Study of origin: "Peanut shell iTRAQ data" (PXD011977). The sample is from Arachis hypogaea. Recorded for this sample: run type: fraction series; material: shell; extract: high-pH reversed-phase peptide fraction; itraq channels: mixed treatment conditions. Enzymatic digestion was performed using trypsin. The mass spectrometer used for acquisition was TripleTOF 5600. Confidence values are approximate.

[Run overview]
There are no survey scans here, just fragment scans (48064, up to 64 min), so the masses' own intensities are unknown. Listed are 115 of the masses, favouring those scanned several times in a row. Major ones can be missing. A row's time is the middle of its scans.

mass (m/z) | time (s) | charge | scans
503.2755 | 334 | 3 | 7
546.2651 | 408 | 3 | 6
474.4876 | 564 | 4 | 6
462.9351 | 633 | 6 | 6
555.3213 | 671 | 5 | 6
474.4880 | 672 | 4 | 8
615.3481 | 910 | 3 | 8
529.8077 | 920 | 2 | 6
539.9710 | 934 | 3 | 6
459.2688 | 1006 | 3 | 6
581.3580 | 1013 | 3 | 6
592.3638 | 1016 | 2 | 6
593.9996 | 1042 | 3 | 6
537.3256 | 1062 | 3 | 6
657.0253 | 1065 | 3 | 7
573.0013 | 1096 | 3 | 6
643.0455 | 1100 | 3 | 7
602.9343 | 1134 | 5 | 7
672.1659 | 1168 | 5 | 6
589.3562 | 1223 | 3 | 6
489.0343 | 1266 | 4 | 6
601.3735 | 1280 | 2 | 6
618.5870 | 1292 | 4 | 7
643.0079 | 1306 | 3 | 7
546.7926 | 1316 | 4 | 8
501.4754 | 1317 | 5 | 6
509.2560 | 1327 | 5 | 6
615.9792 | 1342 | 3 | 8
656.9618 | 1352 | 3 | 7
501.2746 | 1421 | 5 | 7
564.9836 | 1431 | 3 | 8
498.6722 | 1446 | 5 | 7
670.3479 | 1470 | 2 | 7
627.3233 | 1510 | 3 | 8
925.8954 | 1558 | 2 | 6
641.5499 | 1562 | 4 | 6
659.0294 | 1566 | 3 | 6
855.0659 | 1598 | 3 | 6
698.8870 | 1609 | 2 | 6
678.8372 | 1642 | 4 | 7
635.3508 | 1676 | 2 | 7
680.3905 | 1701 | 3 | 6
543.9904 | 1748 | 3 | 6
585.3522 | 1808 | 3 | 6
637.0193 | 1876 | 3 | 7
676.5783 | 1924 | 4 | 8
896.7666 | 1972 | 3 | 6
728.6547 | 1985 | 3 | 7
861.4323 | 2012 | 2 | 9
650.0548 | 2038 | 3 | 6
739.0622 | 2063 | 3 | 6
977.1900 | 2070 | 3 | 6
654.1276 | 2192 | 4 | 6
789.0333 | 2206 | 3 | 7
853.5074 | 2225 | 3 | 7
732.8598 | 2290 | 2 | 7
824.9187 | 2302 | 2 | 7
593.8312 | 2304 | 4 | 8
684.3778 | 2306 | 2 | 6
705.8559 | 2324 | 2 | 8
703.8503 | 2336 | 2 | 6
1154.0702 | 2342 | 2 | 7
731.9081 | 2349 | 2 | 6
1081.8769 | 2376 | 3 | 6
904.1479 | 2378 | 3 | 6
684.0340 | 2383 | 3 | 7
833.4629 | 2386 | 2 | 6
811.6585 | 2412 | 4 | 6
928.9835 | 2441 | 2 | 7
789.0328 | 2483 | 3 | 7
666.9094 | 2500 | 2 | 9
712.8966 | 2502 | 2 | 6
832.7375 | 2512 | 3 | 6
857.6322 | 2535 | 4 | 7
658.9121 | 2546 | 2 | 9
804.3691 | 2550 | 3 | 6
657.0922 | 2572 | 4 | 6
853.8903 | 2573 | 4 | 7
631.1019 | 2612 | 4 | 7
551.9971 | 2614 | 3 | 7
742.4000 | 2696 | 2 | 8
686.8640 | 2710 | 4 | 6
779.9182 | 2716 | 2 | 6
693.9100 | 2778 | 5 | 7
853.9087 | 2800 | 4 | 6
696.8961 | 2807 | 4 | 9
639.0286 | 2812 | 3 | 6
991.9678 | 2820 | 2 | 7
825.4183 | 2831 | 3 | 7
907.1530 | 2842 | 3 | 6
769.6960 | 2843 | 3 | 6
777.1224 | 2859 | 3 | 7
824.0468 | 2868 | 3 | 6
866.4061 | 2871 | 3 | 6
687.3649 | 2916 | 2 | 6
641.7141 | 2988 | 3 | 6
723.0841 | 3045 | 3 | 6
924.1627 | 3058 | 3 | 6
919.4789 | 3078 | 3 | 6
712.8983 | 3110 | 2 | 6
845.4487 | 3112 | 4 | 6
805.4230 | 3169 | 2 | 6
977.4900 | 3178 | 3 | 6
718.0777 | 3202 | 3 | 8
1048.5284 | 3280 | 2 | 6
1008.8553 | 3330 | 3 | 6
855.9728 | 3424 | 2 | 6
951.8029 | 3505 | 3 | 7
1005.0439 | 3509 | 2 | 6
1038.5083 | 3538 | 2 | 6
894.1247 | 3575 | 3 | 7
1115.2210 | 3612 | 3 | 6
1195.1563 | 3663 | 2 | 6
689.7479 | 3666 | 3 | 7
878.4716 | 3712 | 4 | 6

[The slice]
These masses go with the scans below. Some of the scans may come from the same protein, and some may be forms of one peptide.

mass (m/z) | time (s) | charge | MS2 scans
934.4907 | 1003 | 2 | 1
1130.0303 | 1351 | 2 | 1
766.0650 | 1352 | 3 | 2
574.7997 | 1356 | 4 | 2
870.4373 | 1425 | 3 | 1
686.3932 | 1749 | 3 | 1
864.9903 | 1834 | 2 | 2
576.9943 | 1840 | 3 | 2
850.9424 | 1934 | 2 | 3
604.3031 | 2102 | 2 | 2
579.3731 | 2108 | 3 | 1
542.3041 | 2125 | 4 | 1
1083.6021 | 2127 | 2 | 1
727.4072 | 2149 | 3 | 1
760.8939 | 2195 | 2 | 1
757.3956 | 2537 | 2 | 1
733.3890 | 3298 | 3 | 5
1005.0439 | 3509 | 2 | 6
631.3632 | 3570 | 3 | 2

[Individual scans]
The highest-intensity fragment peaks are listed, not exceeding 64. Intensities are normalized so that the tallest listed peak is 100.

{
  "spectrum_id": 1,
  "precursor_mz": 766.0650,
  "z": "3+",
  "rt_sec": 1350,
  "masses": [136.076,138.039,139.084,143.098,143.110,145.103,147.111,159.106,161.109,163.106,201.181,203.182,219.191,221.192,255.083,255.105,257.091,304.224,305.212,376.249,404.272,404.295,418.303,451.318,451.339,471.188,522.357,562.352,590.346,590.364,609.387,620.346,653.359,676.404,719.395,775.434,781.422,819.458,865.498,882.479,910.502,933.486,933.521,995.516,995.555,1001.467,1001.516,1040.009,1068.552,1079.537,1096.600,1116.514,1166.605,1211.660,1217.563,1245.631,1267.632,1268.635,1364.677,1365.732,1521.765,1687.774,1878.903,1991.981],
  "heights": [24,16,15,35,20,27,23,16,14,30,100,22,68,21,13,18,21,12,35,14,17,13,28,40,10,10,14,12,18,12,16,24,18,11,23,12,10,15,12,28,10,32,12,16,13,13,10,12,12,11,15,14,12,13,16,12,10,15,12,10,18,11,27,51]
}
Labelled peaks: 451.318 (y1 +K[iTRAQ8plex]), 522.357 (y2 +A), 609.387 (y3 +S), 653.359 (y8^2), 1521.765 (y10 +TD), 1878.903 (y13 +NQD), 418.303 (b1 +[iTRAQ8plex]-I), 775.434 (b4 +NQD), 1687.774 (b11), 305.212 (intact tag)
Possible peptides:
#1 [iTRAQ8plex]-INQDTDRDFFMSAK[iTRAQ8plex]: 90%
Protein: ATP-dependent Clp protease proteolytic subunit (DS421_19g648760, A0A6B9V8I4)

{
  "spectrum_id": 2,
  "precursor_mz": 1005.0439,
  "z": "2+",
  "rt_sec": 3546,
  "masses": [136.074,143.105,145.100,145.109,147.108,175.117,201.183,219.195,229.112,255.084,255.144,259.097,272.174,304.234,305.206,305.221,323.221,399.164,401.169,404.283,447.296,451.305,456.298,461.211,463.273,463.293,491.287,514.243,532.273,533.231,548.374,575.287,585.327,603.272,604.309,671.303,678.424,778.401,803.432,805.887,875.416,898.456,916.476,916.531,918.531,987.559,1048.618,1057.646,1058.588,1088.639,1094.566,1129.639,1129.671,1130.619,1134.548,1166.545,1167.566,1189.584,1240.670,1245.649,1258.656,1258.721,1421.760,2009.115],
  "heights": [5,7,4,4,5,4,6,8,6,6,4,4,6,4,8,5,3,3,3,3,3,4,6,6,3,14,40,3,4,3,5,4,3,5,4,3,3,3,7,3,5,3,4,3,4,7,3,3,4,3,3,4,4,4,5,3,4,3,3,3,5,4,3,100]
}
Labelled peaks: 175.117 (y1 +R), 272.174 (y2 +P), 456.298 (y4 +AI), 585.327 (y5 +E), 803.432 (y7 +AF), 916.531 (y8 +I), 987.559 (y9 +A), 1058.588 (y10 +A), 1129.639 (y11 +A), 1258.656 (y12 +E), 1421.760 (y13 +Y), 491.287 (b1 +[iTRAQ8plex]-W), 255.144 (y2-NH3), 1240.670 (y12-H2O), 463.293 (a1), 603.272 (internal-PYEAAA), 136.074 (imm. Y)
Possible peptides:
#1 [iTRAQ8plex]-WPYEAAAIAFEAIPR: 99%
Protein: T-complex protein 1 subunit gamma (Ahy_B09g097473, A0A444XPS3)

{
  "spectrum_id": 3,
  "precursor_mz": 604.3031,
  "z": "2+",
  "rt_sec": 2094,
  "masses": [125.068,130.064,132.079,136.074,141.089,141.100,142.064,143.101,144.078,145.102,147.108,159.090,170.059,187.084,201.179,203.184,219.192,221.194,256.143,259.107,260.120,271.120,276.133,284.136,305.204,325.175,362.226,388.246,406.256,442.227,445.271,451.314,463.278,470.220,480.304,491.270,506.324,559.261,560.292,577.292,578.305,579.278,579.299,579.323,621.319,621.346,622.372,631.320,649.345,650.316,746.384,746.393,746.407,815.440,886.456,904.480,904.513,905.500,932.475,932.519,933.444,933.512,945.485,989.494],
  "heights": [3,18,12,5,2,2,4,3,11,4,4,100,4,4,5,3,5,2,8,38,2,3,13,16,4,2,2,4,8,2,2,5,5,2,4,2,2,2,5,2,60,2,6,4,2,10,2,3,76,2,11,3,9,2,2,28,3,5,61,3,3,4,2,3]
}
Labelled peaks: 276.133 (y2 +WA), 559.261 (y4 +PW), 406.256 (b1 +[iTRAQ8plex]-T), 463.278 (b2 +G), 578.305 (b3 +D), 649.345 (b4 +A), 746.393 (b5 +P), 932.475 (b6 +W), 445.271 (b2-H2O), 560.292 (b3-H2O), 631.320 (b4-H2O), 621.346 (a4), 904.480 (a6), 256.143 (internal-PW-CO), 284.136 (internal-PW), 159.090 (imm. W)
Possible peptides:
#1 [iTRAQ8plex]-TGDAPWWA: 99%
Protein: plastoquinol--plastocyanin reductase (Ahy_A08g039704, A0A445BX16)

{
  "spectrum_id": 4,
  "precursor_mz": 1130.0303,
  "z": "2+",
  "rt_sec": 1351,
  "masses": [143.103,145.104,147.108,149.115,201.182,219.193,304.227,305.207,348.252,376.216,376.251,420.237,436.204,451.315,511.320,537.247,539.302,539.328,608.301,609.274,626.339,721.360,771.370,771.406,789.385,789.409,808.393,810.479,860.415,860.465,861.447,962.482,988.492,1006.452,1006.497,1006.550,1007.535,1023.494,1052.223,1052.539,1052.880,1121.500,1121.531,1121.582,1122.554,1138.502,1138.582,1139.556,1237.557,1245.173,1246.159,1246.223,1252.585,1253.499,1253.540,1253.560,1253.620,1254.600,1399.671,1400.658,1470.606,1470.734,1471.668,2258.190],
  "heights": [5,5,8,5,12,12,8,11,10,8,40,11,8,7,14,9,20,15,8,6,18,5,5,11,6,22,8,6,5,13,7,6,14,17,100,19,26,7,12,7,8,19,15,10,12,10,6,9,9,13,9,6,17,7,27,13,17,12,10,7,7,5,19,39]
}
Labelled peaks: 436.204 (y3 +C[Carbamidomethyl]TR), 537.247 (y4 +T), 721.360 (y6 +IA), 808.393 (y7 +S), 1006.497 (y9 +PT), 1121.531 (y10 +D), 376.251 (b1 +[iTRAQ8plex]-A), 626.339 (b3 +YS), 789.409 (b4 +Y), 1023.494 (b6 +AY), 1253.560 (b8 +DD), 988.492 (y9-H2O), 771.406 (b4-H2O), 348.252 (a1), 511.320 (a2)
Possible peptides:
#1 [iTRAQ8plex]-AYSYAYDDPTSIATC[Carbamidomethyl]TR: 99%
Protein: Thaumatin-like protein (Ahy_B03g062392, A0A444ZTZ9)

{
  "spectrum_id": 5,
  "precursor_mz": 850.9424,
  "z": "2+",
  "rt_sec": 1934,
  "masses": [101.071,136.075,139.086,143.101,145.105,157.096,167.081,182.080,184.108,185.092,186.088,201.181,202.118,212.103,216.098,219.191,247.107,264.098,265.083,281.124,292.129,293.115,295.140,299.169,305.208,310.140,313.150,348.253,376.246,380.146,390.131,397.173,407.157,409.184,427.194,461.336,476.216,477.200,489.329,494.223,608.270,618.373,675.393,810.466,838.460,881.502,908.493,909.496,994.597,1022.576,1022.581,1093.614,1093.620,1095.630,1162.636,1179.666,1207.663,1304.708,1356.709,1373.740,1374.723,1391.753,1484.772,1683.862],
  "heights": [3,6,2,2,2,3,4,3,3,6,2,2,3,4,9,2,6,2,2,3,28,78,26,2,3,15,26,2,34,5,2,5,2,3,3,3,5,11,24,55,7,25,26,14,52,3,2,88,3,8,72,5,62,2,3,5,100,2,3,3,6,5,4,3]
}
Labelled peaks: 182.080 (y1 +Y), 310.140 (y2 +Q), 397.173 (y3 +S), 494.223 (y4 +P), 608.270 (y5 +N), 376.246 (b1 +[iTRAQ8plex]-A), 489.329 (b2 +I), 618.373 (b3 +E), 675.393 (b4 +G), 838.460 (b5 +Y), 909.496 (b6 +A), 1022.581 (b7 +L), 1093.620 (b8 +A), 1207.663 (b9 +N), 1304.708 (b10 +P), 1391.753 (b11 +S), 292.129 (y2-H2O), 293.115 (y2-NH3), 380.146 (y3-NH3), 476.216 (y4-H2O), 477.200 (y4-NH3), 1373.740 (b11-H2O), 1374.723 (b11-NH3), 348.253 (a1), 461.336 (a2), 810.466 (a5), 881.502 (a6), 1179.666 (a9), 157.096 (internal-PS-CO), 167.081 (internal-PS-H2O), 184.108 (internal-NP-CO), 185.092 (internal-PS), 186.088 (internal-AN), 212.103 (internal-NP), 216.098 (internal-SQ), 295.140 (internal-PSQ-H2O), 299.169 (internal-LAN), 313.150 (internal-PSQ), 427.194 (internal-NPSQ), 101.071 (imm. Q), 136.075 (imm. Y)
Possible peptides:
#1 [iTRAQ8plex]-AIEGYALANPSQY: 99%
Protein: Bet v I/Major latex protein domain-containing protein (Ahy_B01g055598, A0A445AWT1)

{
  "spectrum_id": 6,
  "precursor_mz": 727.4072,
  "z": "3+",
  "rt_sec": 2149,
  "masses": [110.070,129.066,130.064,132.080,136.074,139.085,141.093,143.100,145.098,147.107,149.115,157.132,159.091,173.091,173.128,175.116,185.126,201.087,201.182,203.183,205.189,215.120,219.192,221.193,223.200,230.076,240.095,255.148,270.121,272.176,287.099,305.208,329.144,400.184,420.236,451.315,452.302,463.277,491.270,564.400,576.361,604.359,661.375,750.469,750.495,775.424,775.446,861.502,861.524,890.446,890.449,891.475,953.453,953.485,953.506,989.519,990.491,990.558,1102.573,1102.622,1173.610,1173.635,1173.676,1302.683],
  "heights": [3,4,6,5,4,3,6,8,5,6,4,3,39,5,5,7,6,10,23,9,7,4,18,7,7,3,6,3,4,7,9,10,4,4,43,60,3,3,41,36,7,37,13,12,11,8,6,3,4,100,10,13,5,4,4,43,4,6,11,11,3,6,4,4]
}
Labelled peaks: 451.315 (y1 +K[iTRAQ8plex]), 564.400 (y2 +L), 750.469 (y3 +W), 420.236 (b1 +[iTRAQ8plex]-D), 491.270 (b2 +A), 604.359 (b3 +L), 661.375 (b4 +G), 775.424 (b5 +N), 890.449 (b6 +D), 989.519 (b7 +V), 1173.635 (b9 +LA), 1302.683 (b10 +E), 861.524 (y4-NH3), 990.558 (y5-NH3), 1173.676 (y7-H2O), 463.277 (a2), 576.361 (a3), 157.132 (internal-AL-CO), 173.091 (internal-AE-CO), 185.126 (internal-AL), 201.087 (internal-AE), 230.076 (internal-ND), 287.099 (internal-GND), 329.144 (internal-NDV), 400.184 (internal-LGND), 159.091 (imm. W)
Possible peptides:
#1 [iTRAQ8plex]-DALGNDVLAEQWLK[iTRAQ8plex]: 99%
Protein: a variant or close relative of plastoquinol--plastocyanin reductase (Ahy_A08g039704, A0A445BX16)

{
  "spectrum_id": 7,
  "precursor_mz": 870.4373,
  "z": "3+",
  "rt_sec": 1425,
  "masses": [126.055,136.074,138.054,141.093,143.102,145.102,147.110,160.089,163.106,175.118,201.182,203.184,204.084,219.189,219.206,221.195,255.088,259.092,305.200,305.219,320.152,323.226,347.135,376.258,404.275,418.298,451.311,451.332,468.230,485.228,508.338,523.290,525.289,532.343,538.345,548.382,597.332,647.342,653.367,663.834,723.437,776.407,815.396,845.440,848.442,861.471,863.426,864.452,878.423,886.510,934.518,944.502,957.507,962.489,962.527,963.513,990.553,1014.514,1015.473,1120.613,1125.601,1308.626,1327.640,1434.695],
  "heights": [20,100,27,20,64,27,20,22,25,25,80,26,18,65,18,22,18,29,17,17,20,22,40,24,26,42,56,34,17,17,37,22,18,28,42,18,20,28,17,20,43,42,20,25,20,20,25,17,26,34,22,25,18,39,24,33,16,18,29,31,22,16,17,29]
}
Labelled peaks: 451.311 (y1 +K[iTRAQ8plex]), 538.345 (y2 +S), 723.437 (y4 +GQ), 886.510 (y5 +Y), 1120.613 (y7 +YA), 418.298 (b1 +[iTRAQ8plex]-I), 532.343 (b2 +N), 776.407 (b4 +DE), 863.426 (b5 +S), 962.527 (b6 +V), 815.396 (y11-H2O^2), 845.440 (b5-H2O), 944.502 (b6-H2O), 1308.626 (b9-H2O), 934.518 (a6), 136.074 (imm. Y)
Possible peptides:
#1 [iTRAQ8plex]-INDESVYNSYYAYGQSK[iTRAQ8plex]: 99%
Protein: Short-chain dehydrogenase TIC 32 (Ahy_B03g064159, A0A444ZYT4)

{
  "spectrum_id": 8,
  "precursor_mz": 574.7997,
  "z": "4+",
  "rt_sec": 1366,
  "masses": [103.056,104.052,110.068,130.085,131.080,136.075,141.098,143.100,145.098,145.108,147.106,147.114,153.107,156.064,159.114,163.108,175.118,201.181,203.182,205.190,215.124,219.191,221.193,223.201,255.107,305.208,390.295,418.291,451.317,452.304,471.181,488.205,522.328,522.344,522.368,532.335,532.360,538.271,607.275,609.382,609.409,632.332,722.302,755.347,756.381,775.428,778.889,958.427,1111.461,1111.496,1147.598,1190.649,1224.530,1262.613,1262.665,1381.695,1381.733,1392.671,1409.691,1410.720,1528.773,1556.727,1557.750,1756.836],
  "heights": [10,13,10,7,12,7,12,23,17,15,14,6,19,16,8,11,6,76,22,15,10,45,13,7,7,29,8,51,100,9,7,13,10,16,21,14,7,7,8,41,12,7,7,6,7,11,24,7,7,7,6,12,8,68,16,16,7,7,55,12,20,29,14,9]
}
Same neutral mass as scan 1, in a different charge state and at about the same time. The peaks in common include that scan's b4, y1 and y3.
Labelled peaks: 451.317 (y1 +K[iTRAQ8plex]), 609.382 (y3 +SA), 418.291 (b1 +[iTRAQ8plex]-I), 532.335 (b2 +N), 775.428 (b4 +QD), 1147.598 (b7 +TDR), 1262.613 (b8 +D), 1409.691 (b9 +F), 778.889 (b10^2 +F), 1392.671 (b9-NH3), 1756.836 (b12-H2O), 390.295 (a1), 1381.695 (a9), 488.205 (internal-DTDR), 104.052 (imm. M)
Possible peptides:
#1 [iTRAQ8plex]-INQDTDRDFFMSAK[iTRAQ8plex]: 99%
Protein: ATP-dependent Clp protease proteolytic subunit (DS421_19g648760, A0A6B9V8I4)

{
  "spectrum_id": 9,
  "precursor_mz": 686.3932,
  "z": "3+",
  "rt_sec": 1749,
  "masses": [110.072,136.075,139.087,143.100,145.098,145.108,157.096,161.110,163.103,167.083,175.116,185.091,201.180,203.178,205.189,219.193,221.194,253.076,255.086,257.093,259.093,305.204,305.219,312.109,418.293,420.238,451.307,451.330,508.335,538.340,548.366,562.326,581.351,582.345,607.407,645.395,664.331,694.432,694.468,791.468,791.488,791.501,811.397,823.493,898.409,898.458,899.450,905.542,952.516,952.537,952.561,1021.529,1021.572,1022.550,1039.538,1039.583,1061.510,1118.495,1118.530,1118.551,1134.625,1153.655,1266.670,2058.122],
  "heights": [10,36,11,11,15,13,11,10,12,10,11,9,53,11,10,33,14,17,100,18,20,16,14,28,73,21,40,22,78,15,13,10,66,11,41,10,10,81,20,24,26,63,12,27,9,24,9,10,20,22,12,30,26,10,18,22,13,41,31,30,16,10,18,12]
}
Labelled peaks: 451.307 (y1 +K[iTRAQ8plex]), 508.335 (y2 +G), 607.407 (y3 +V), 791.488 (y5 +PS), 905.542 (y6 +N), 418.293 (b1 +[iTRAQ8plex]-L), 581.351 (b2 +Y), 694.432 (b3 +I), 823.493 (b4 +E), 952.537 (b5 +E), 1039.538 (b6 +S), 1266.670 (b8 +IN), 1021.529 (b6-H2O), 1134.625 (b7-H2O), 136.075 (imm. Y)
Possible peptides:
#1 [iTRAQ8plex]-LYIEESINPSVGK[iTRAQ8plex]: 99%
Protein: Btz domain-containing protein (Ahy_A07g037368, A0A445CIL1)

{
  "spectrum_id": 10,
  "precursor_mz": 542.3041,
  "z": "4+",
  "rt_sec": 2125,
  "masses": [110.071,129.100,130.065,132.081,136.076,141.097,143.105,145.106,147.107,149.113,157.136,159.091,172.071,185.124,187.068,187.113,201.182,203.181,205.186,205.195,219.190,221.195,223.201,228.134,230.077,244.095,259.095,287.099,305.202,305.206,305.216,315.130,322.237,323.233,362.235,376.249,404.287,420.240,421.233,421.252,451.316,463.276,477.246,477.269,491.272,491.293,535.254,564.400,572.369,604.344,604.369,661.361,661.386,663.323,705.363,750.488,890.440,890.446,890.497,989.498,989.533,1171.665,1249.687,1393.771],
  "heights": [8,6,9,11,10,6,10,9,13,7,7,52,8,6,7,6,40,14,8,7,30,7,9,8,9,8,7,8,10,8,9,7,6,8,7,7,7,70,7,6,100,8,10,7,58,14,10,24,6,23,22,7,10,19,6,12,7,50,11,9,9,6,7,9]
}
Labelled peaks: 451.316 (y1 +K[iTRAQ8plex]), 564.400 (y2 +L), 750.488 (y3 +W), 420.240 (b1 +[iTRAQ8plex]-D), 491.272 (b2 +A), 604.369 (b3 +L), 661.386 (b4 +G), 890.446 (b6 +ND), 989.533 (b7 +V), 463.276 (a2), 172.071 (internal-GN), 230.077 (internal-ND), 287.099 (internal-GND), 315.130 (internal-ADQ), 159.091 (imm. W)
Possible peptides:
#1 [iTRAQ8plex]-DALGNDVLADQWLK[iTRAQ8plex]: 99%
Protein: plastoquinol--plastocyanin reductase (Ahy_A08g039704, A0A445BX16)

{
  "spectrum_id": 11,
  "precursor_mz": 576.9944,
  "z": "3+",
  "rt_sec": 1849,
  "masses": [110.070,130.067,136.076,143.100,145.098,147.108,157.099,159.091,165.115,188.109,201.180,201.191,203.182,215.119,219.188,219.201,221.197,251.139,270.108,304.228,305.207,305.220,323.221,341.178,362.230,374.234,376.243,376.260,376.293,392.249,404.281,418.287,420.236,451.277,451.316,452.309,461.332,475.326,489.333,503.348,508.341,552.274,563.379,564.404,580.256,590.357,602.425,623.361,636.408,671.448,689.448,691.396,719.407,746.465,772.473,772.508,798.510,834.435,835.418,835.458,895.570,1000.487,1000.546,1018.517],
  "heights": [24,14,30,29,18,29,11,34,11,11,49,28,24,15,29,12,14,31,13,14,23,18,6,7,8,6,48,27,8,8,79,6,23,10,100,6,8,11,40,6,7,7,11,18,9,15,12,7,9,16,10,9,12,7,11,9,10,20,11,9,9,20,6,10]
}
Labelled peaks: 451.316 (y1 +K[iTRAQ8plex]), 564.404 (y2 +I), 798.510 (y4 +SF), 895.570 (y5 +P), 404.281 (b1 +[iTRAQ8plex]-V), 590.357 (b2 +W), 719.407 (b3 +E), 834.435 (b4 +D), 1018.517 (b6 +PS), 1000.487 (b6-H2O), 376.293 (a1), 691.396 (a3), 159.091 (imm. W)
Possible peptides:
#1 [iTRAQ8plex]-VWEDPSFIK[iTRAQ8plex]: 99%
Protein: beta-galactosidase (Ahy_B08g090863, A0A444Y0S2)

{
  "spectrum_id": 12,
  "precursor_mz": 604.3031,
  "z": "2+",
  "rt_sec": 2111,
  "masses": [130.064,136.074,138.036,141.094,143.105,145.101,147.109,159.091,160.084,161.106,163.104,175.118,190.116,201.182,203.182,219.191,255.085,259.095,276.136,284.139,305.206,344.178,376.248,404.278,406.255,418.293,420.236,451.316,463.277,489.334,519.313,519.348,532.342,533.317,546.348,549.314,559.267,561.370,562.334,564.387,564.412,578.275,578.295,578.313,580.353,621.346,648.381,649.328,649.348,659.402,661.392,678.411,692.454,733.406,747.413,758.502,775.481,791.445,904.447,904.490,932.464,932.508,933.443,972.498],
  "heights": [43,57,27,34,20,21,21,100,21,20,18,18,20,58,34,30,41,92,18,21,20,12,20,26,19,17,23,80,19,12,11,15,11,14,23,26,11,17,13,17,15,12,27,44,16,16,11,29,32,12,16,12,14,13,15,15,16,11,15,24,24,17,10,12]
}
Same precursor as scan 3 and at about the same time. Shared peaks include scan 3's b1, b2, b3, b4, b6, y2 and y4.
Labelled peaks: 276.136 (y2 +WA), 559.267 (y4 +PW), 406.255 (b1 +[iTRAQ8plex]-T), 463.277 (b2 +G), 578.313 (b3 +D), 649.348 (b4 +A), 932.464 (b6 +PW), 904.490 (a6), 159.091 (imm. W)
Possible peptides:
#1 [iTRAQ8plex]-TGDAPWWA: 95%
Protein: plastoquinol--plastocyanin reductase (Ahy_A08g039704, A0A445BX16)

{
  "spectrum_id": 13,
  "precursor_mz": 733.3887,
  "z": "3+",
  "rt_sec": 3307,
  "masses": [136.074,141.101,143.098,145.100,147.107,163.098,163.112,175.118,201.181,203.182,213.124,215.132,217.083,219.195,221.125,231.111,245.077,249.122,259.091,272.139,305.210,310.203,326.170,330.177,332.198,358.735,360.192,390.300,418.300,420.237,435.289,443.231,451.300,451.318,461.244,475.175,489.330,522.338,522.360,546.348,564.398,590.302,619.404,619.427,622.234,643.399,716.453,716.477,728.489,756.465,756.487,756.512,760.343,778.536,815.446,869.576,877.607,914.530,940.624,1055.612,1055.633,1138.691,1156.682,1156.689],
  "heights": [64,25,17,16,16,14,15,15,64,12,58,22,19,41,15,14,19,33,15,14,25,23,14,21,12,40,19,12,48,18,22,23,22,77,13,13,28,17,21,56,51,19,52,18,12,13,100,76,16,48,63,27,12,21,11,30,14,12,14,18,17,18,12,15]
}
Labelled peaks: 451.318 (y1 +K[iTRAQ8plex]), 522.360 (y2 +A), 619.404 (y3 +P), 310.203 (y3^2), 716.453 (y4 +P), 358.735 (y4^2), 213.124 (b2 +[Acetyl]-AV), 360.192 (b3 +F), 461.244 (b4 +T), 443.231 (b4-H2O), 590.302 (b5-H2O), 332.198 (a3), 305.210 (intact tag)
Possible peptides:
#1 [Acetyl]-AVFTFEDEITSTVPPAK[iTRAQ8plex]: 90%
Protein: Bet v I/Major latex protein domain-containing protein (Ahy_B01g055598, A0A445AWT1)
Likely also present: [iTRAQ8plex]-LAGPLLADTYVTLLK[iTRAQ8plex] (3+, m/z 732.78): 489.330 (b2), 564.398 (y2), 756.487 (b5), 778.536 (y4), 869.576 (b6), 877.607 (y5), 1055.633 (b8), 1156.689 (b9)

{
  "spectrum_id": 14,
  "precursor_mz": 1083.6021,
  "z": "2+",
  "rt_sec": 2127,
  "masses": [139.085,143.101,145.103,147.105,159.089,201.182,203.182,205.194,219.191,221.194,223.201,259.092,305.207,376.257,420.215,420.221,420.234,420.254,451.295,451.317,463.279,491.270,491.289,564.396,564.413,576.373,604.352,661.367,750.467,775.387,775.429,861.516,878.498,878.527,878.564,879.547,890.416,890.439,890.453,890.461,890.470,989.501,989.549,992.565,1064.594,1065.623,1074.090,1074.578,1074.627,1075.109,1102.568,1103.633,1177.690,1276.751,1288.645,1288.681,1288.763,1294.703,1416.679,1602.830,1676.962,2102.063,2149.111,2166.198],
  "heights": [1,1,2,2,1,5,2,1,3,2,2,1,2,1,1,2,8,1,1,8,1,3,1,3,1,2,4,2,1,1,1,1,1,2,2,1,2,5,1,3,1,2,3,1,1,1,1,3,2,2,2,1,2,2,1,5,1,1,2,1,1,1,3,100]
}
The same neutral mass as scan 10, at another charge and at about the same time. Shared peaks include that scan's b1, b2, b6, y1 and y2.
Labelled peaks: 451.317 (y1 +K[iTRAQ8plex]), 564.396 (y2 +L), 750.467 (y3 +W), 878.527 (y4 +Q), 1064.594 (y6 +AD), 1177.690 (y7 +L), 1276.751 (y8 +V), 420.234 (b1 +[iTRAQ8plex]-D), 491.270 (b2 +A), 604.352 (b3 +L), 661.367 (b4 +G), 775.429 (b5 +N), 890.453 (b6 +D), 989.501 (b7 +V), 1288.681 (b10 +LAD), 1602.830 (b12 +QW), 861.516 (y4-NH3), 463.279 (a2), 576.373 (a3), 1074.578 (precursor-H2O^2), 1075.109 (precursor-NH3^2), 159.089 (imm. W)
Possible peptides:
#1 [iTRAQ8plex]-DALGNDVLADQWLK[iTRAQ8plex]: 99%
Protein: plastoquinol--plastocyanin reductase (Ahy_A08g039704, A0A445BX16)

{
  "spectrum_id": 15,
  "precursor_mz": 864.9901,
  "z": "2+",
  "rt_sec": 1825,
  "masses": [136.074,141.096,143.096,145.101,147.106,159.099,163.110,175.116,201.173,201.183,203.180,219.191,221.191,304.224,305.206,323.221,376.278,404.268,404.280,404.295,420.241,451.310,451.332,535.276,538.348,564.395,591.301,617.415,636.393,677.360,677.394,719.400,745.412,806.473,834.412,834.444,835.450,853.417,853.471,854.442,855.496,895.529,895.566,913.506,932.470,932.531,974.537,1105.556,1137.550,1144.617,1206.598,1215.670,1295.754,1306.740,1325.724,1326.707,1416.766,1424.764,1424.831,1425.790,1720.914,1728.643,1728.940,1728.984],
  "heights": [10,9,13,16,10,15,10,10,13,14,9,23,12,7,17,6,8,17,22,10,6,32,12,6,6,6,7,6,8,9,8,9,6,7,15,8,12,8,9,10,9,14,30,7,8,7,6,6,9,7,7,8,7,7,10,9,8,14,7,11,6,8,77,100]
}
Same neutral mass as scan 11, at another charge and at about the same time. Recurring here: scan 11's b1, b3, b4, y1, y2 and y5.
Labelled peaks: 451.310 (y1 +K[iTRAQ8plex]), 564.395 (y2 +I), 895.566 (y5 +PSF), 1325.724 (y8 +WED), 404.280 (b1 +[iTRAQ8plex]-V), 719.400 (b3 +WE), 834.444 (b4 +D), 1728.984 (precursor)
Possible peptides:
#1 [iTRAQ8plex]-VWEDPSFIK[iTRAQ8plex]: 90%
Protein: beta-galactosidase (Ahy_B08g090863, A0A444Y0S2)

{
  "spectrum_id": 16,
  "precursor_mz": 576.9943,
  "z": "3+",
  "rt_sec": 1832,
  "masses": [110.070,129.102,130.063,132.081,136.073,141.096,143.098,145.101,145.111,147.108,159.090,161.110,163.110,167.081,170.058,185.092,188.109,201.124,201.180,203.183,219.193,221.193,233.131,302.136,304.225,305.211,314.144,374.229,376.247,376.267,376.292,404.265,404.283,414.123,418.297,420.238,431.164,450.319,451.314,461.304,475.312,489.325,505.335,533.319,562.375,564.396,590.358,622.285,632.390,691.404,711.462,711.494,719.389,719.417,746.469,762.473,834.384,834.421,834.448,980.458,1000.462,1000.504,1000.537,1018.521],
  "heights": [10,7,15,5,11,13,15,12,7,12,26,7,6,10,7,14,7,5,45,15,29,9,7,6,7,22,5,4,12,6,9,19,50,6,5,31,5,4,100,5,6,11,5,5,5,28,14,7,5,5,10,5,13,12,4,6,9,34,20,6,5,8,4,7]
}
The same precursor as scan 11 and at about the same time. The peaks in common include scan 11's b1, b2, b4, b6, y1 and y2.
Labelled peaks: 451.314 (y1 +K[iTRAQ8plex]), 564.396 (y2 +I), 711.462 (y3 +F), 404.283 (b1 +[iTRAQ8plex]-V), 590.358 (b2 +W), 719.389 (b3 +E), 834.421 (b4 +D), 1018.521 (b6 +PS), 1000.504 (b6-H2O), 376.292 (a1), 562.375 (a2), 691.404 (a3), 159.090 (imm. W), 305.211 (intact tag)
Possible peptides:
#1 [iTRAQ8plex]-VWEDPSFIK[iTRAQ8plex]: 99%
Protein: beta-galactosidase (Ahy_B08g090863, A0A444Y0S2)

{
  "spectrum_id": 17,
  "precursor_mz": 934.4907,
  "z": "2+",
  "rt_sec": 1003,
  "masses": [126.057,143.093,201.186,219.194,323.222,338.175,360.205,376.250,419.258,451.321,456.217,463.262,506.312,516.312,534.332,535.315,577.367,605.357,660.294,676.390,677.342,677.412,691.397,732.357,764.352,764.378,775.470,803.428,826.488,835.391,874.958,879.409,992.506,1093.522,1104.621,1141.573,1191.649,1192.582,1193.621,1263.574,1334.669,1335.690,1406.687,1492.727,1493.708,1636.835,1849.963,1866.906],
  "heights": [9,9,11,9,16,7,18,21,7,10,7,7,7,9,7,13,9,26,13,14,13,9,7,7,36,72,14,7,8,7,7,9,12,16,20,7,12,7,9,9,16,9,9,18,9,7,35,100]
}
Labelled peaks: 677.342 (y6), 764.378 (y7 +S), 879.409 (y8 +D), 1093.522 (y10 +TL), 1192.582 (y11 +V), 1334.669 (y13 +AA), 1492.727 (y15 +SA), 376.250 (b1 +[iTRAQ8plex]-A), 605.357 (b4 +SAA), 676.390 (b5 +A), 775.470 (b6 +V), 1104.621 (b9 +TLD), 1191.649 (b10 +S), 516.312 (b3-H2O)
Possible peptides:
#1 [iTRAQ8plex]-ASAAAVTLDSPGANYR: 99%
Protein: RCK N-terminal domain-containing protein (Ahy_A08g037452, A0A445BQU0)

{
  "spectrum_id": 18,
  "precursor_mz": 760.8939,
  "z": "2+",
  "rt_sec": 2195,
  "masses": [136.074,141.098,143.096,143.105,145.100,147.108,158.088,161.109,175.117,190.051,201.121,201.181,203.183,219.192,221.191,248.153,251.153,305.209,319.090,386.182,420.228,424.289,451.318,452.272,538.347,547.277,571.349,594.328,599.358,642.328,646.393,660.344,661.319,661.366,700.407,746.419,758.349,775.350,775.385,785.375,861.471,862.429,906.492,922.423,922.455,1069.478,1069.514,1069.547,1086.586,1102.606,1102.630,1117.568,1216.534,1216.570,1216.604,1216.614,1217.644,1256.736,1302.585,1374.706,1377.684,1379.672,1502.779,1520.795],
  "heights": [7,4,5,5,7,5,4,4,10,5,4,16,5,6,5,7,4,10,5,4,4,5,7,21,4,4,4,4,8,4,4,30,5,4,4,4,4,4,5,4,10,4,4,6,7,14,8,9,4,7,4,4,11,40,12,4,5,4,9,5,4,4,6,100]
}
Labelled peaks: 175.117 (y1 +R), 660.344 (y6), 922.423 (y8 +FD), 1069.514 (y9 +F), 599.358 (b2 +[iTRAQ8plex]-FF), 746.419 (b3 +F), 386.182 (y3-NH3), 642.328 (y6-H2O), 758.349 (y7-NH3), 424.289 (a1), 571.349 (a2)
Possible peptides:
#1 [iTRAQ8plex]-FFFDLGSNNR: 98%
Protein: Transcription factor Pur-alpha 1 (Ahy_A04g020325, A0A444ZHK3)

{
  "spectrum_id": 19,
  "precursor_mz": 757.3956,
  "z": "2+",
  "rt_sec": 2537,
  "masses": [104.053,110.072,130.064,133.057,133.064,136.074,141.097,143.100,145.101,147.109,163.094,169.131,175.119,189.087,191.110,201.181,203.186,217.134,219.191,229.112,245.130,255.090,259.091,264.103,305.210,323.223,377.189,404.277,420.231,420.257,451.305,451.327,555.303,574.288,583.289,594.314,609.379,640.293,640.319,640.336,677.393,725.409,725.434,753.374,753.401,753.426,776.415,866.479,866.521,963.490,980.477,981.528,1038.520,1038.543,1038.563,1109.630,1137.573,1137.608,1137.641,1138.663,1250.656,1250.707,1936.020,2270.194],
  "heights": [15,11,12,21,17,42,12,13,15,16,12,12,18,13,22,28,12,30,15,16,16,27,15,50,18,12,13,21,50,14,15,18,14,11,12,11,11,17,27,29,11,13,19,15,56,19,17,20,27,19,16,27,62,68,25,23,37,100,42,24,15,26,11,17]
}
Labelled peaks: 264.103 (y2 +MN), 377.189 (y3 +I), 420.231 (b1 +[iTRAQ8plex]-D), 640.319 (b3 +YG), 753.401 (b4 +L), 866.479 (b5 +I), 981.528 (b6 +D), 1038.543 (b7 +G), 1137.608 (b8 +V), 1250.707 (b9 +I), 963.490 (b6-H2O), 555.303 (a2), 725.409 (a4), 104.053 (imm. M), 136.074 (imm. Y)
Possible peptides:
#1 [iTRAQ8plex]-DYGLIDGVIMN: 50%
#2 [iTRAQ8plex]-DYGLLDGVIMN: 50%
Mass alone cannot separate the I and L versions.
Protein: ATP-dependent Clp protease proteolytic subunit (DS421_19g648760, A0A6B9V8I4)

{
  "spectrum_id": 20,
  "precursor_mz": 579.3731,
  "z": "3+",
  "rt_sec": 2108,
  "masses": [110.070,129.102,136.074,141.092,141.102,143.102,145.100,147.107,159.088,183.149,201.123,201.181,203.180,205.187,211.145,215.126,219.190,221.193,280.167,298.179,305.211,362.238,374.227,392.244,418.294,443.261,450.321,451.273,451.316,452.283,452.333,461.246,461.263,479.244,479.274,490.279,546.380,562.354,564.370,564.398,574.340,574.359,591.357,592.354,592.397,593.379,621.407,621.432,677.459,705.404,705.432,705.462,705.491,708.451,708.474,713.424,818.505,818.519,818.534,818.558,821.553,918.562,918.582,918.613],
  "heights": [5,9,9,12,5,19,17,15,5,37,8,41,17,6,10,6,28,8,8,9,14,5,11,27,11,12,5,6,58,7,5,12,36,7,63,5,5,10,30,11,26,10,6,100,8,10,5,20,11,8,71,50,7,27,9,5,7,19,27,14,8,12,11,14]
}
Labelled peaks: 451.316 (y1 +K[iTRAQ8plex]), 564.398 (y2 +L), 621.432 (y3 +G), 708.451 (y4 +S), 821.553 (y5 +L), 918.582 (y6 +P), 392.244 (b1 +[iTRAQ8plex]-S), 479.274 (b2 +S), 592.354 (b3 +I), 705.432 (b4 +I), 818.534 (b5 +L), 461.263 (b2-H2O), 574.359 (b3-H2O), 451.273 (a2), 564.370 (a3), 183.149 (internal-LP-CO), 201.123 (internal-SI), 211.145 (internal-LP), 305.211 (intact tag)
Possible peptides:
#1 [iTRAQ8plex]-SSIILPLSGLK[iTRAQ8plex]: 99%
Protein: Transcription factor Pur-alpha 1 (Ahy_A04g020325, A0A444ZHK3)

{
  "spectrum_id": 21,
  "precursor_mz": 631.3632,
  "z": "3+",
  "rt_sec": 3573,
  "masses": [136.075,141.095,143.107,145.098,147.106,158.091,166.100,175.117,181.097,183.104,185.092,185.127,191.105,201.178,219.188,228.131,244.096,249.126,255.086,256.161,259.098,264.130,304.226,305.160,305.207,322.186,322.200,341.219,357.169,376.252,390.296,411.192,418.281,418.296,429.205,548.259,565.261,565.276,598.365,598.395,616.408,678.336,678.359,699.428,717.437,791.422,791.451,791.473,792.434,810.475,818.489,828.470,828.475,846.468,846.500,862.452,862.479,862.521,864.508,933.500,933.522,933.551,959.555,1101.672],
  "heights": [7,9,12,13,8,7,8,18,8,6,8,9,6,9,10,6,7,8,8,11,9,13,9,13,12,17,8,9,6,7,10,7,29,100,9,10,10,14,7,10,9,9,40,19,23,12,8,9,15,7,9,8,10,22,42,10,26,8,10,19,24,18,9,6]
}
Labelled peaks: 175.117 (y1 +R), 322.186 (y2 +F), 565.276 (y4 +NE), 678.359 (y5 +I), 791.451 (y6 +I), 862.479 (y7 +A), 933.522 (y8 +A), 418.296 (b1 +[iTRAQ8plex]-L), 616.408 (b3 +PT), 717.437 (b4 +T), 846.500 (b5 +E), 959.555 (b6 +I), 158.091 (y1-NH3), 305.160 (y2-NH3), 598.395 (b3-H2O), 699.428 (b4-H2O), 828.475 (b5-H2O), 390.296 (a1), 818.489 (a5), 341.219 (internal-IIN)
Possible peptides:
#1 [iTRAQ8plex]-LPTTEIAAIINEFR: 99%
Protein: RCK N-terminal domain-containing protein (Ahy_A08g037452, A0A445BQU0)

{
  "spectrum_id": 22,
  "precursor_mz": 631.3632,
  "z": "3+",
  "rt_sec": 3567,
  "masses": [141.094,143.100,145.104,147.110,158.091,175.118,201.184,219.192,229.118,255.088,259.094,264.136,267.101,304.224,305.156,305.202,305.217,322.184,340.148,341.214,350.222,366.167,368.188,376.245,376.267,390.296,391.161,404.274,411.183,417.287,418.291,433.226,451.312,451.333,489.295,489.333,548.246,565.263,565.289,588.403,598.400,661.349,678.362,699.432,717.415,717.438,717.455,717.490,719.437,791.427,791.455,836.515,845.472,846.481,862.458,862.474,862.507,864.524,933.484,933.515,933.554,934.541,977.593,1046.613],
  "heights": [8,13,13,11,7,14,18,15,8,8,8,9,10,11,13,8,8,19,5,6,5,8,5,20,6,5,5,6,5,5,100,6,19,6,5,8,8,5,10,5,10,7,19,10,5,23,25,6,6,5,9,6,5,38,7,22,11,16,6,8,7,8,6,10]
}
The same precursor as scan 21 and at about the same time. The peaks in common include that scan's b5, y1, y2, y4, y5, y6, y7 and y8.
Labelled peaks: 175.118 (y1 +R), 322.184 (y2 +F), 565.263 (y4 +NE), 678.362 (y5 +I), 791.455 (y6 +I), 862.474 (y7 +A), 933.515 (y8 +A), 1046.613 (y9 +I), 418.291 (b1 +[iTRAQ8plex]-L), 717.438 (b4 +PTT), 846.481 (b5 +E), 158.091 (y1-NH3), 305.156 (y2-NH3), 433.226 (y3-H2O), 548.246 (y4-NH3), 699.432 (b4-H2O), 390.296 (a1), 588.403 (a3), 341.214 (internal-IIN), 391.161 (internal-NEF)
Possible peptides:
#1 [iTRAQ8plex]-LPTTEIAAIINEFR: 99%
Protein: RCK N-terminal domain-containing protein (Ahy_A08g037452, A0A445BQU0)

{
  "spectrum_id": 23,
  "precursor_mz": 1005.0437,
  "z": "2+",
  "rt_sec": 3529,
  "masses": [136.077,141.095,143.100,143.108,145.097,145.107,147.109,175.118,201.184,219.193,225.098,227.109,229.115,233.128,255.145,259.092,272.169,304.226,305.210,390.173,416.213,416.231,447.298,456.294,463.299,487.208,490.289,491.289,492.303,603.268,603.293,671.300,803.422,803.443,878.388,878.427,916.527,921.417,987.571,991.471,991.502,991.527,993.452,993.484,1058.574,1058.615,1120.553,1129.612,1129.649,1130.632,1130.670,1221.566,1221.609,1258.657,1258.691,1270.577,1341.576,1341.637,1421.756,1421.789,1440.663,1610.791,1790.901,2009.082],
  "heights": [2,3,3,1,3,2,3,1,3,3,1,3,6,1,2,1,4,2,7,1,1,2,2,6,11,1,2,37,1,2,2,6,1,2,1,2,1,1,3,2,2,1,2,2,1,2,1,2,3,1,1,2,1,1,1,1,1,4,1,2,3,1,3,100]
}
The same precursor as scan 2 and at about the same time. The peaks in common include that scan's y1, y2, y4, y7, y8, y9, y11 and y13.
Labelled peaks: 175.118 (y1 +R), 272.169 (y2 +P), 456.294 (y4 +AI), 803.443 (y7 +AFE), 916.527 (y8 +I), 987.571 (y9 +A), 1058.615 (y10 +A), 1129.649 (y11 +A), 1258.691 (y12 +E), 1421.756 (y13 +Y), 491.289 (b1 +[iTRAQ8plex]-W), 255.145 (y2-NH3), 463.299 (a1), 2009.082 (precursor), 136.077 (imm. Y)
Possible peptides:
#1 [iTRAQ8plex]-WPYEAAAIAFEAIPR: 99%
Protein: T-complex protein 1 subunit gamma (Ahy_B09g097473, A0A444XPS3)

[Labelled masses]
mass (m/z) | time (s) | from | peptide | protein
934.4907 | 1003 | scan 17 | [iTRAQ8plex]-ASAAAVTLDSPGANYR | RCK N-terminal domain-containing protein (A0A445BQU0)
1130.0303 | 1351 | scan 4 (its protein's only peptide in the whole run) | [iTRAQ8plex]-AYSYAYDDPTSIATC[Carbamidomethyl]TR | Thaumatin-like protein (A0A444ZTZ9) (rests on one peptide)
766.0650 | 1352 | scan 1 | [iTRAQ8plex]-INQDTDRDFFMSAK[iTRAQ8plex] | ATP-dependent Clp protease proteolytic subunit (A0A6B9V8I4)
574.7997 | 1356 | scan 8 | [iTRAQ8plex]-INQDTDRDFFMSAK[iTRAQ8plex] | ATP-dependent Clp protease proteolytic subunit (A0A6B9V8I4)
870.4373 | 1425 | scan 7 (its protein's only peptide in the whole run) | [iTRAQ8plex]-INDESVYNSYYAYGQSK[iTRAQ8plex] | Short-chain dehydrogenase TIC 32 (A0A444ZYT4) (rests on one peptide)
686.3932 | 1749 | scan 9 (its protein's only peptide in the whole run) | [iTRAQ8plex]-LYIEESINPSVGK[iTRAQ8plex] | Btz domain-containing protein (A0A445CIL1) (rests on one peptide)
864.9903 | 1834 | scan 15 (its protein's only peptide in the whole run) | [iTRAQ8plex]-VWEDPSFIK[iTRAQ8plex] | beta-galactosidase (A0A444Y0S2) (rests on one peptide)
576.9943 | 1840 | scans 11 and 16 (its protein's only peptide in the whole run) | [iTRAQ8plex]-VWEDPSFIK[iTRAQ8plex] | beta-galactosidase (A0A444Y0S2) (rests on one peptide)
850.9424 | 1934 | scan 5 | [iTRAQ8plex]-AIEGYALANPSQY | Bet v I/Major latex protein domain-containing protein (A0A445AWT1)
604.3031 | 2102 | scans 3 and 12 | [iTRAQ8plex]-TGDAPWWA | plastoquinol--plastocyanin reductase (A0A445BX16)
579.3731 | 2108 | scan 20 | [iTRAQ8plex]-SSIILPLSGLK[iTRAQ8plex] | Transcription factor Pur-alpha 1 (A0A444ZHK3)
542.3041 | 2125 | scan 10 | [iTRAQ8plex]-DALGNDVLADQWLK[iTRAQ8plex] | plastoquinol--plastocyanin reductase (A0A445BX16)
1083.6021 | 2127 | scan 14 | [iTRAQ8plex]-DALGNDVLADQWLK[iTRAQ8plex] | plastoquinol--plastocyanin reductase (A0A445BX16)
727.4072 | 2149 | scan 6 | [iTRAQ8plex]-DALGNDVLAEQWLK[iTRAQ8plex] | a variant or close relative of plastoquinol--plastocyanin reductase (A0A445BX16)
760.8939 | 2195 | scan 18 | [iTRAQ8plex]-FFFDLGSNNR | Transcription factor Pur-alpha 1 (A0A444ZHK3)
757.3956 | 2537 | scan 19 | [iTRAQ8plex]-DYGLIDGVIMN (I or L uncertain) | ATP-dependent Clp protease proteolytic subunit (A0A6B9V8I4)
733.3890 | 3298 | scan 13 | [Acetyl]-AVFTFEDEITSTVPPAK[iTRAQ8plex] | Bet v I/Major latex protein domain-containing protein (A0A445AWT1)
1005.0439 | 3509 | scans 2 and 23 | [iTRAQ8plex]-WPYEAAAIAFEAIPR | T-complex protein 1 subunit gamma (A0A444XPS3)
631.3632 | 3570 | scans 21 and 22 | [iTRAQ8plex]-LPTTEIAAIINEFR | RCK N-terminal domain-containing protein (A0A445BQU0)

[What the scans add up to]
- Scans 1, 8 and 19: 2 peptides of ATP-dependent Clp protease proteolytic subunit (DS421_19g648760, A0A6B9V8I4). These scans cover residues 259-272 and 276-286 of its 306 residues.
- Scans 3, 6, 10, 12 and 14: 3 peptides of plastoquinol--plastocyanin reductase (Ahy_A08g039704, A0A445BX16) or of its close relatives.
- Scans 5 and 13: 2 peptides of Bet v I/Major latex protein domain-containing protein (Ahy_B01g055598, A0A445AWT1). These scans cover residues 2-18 and 271-283 of its 283 residues.
- Scans 17, 21 and 22: 2 peptides of RCK N-terminal domain-containing protein (Ahy_A08g037452, A0A445BQU0). These scans cover residues 1106-1121 and 1177-1190 of its 1241 residues.
- Scans 18 and 20: 2 peptides of Transcription factor Pur-alpha 1 (Ahy_A04g020325, A0A444ZHK3). These scans cover residues 227-236 and 251-261 of its 294 residues.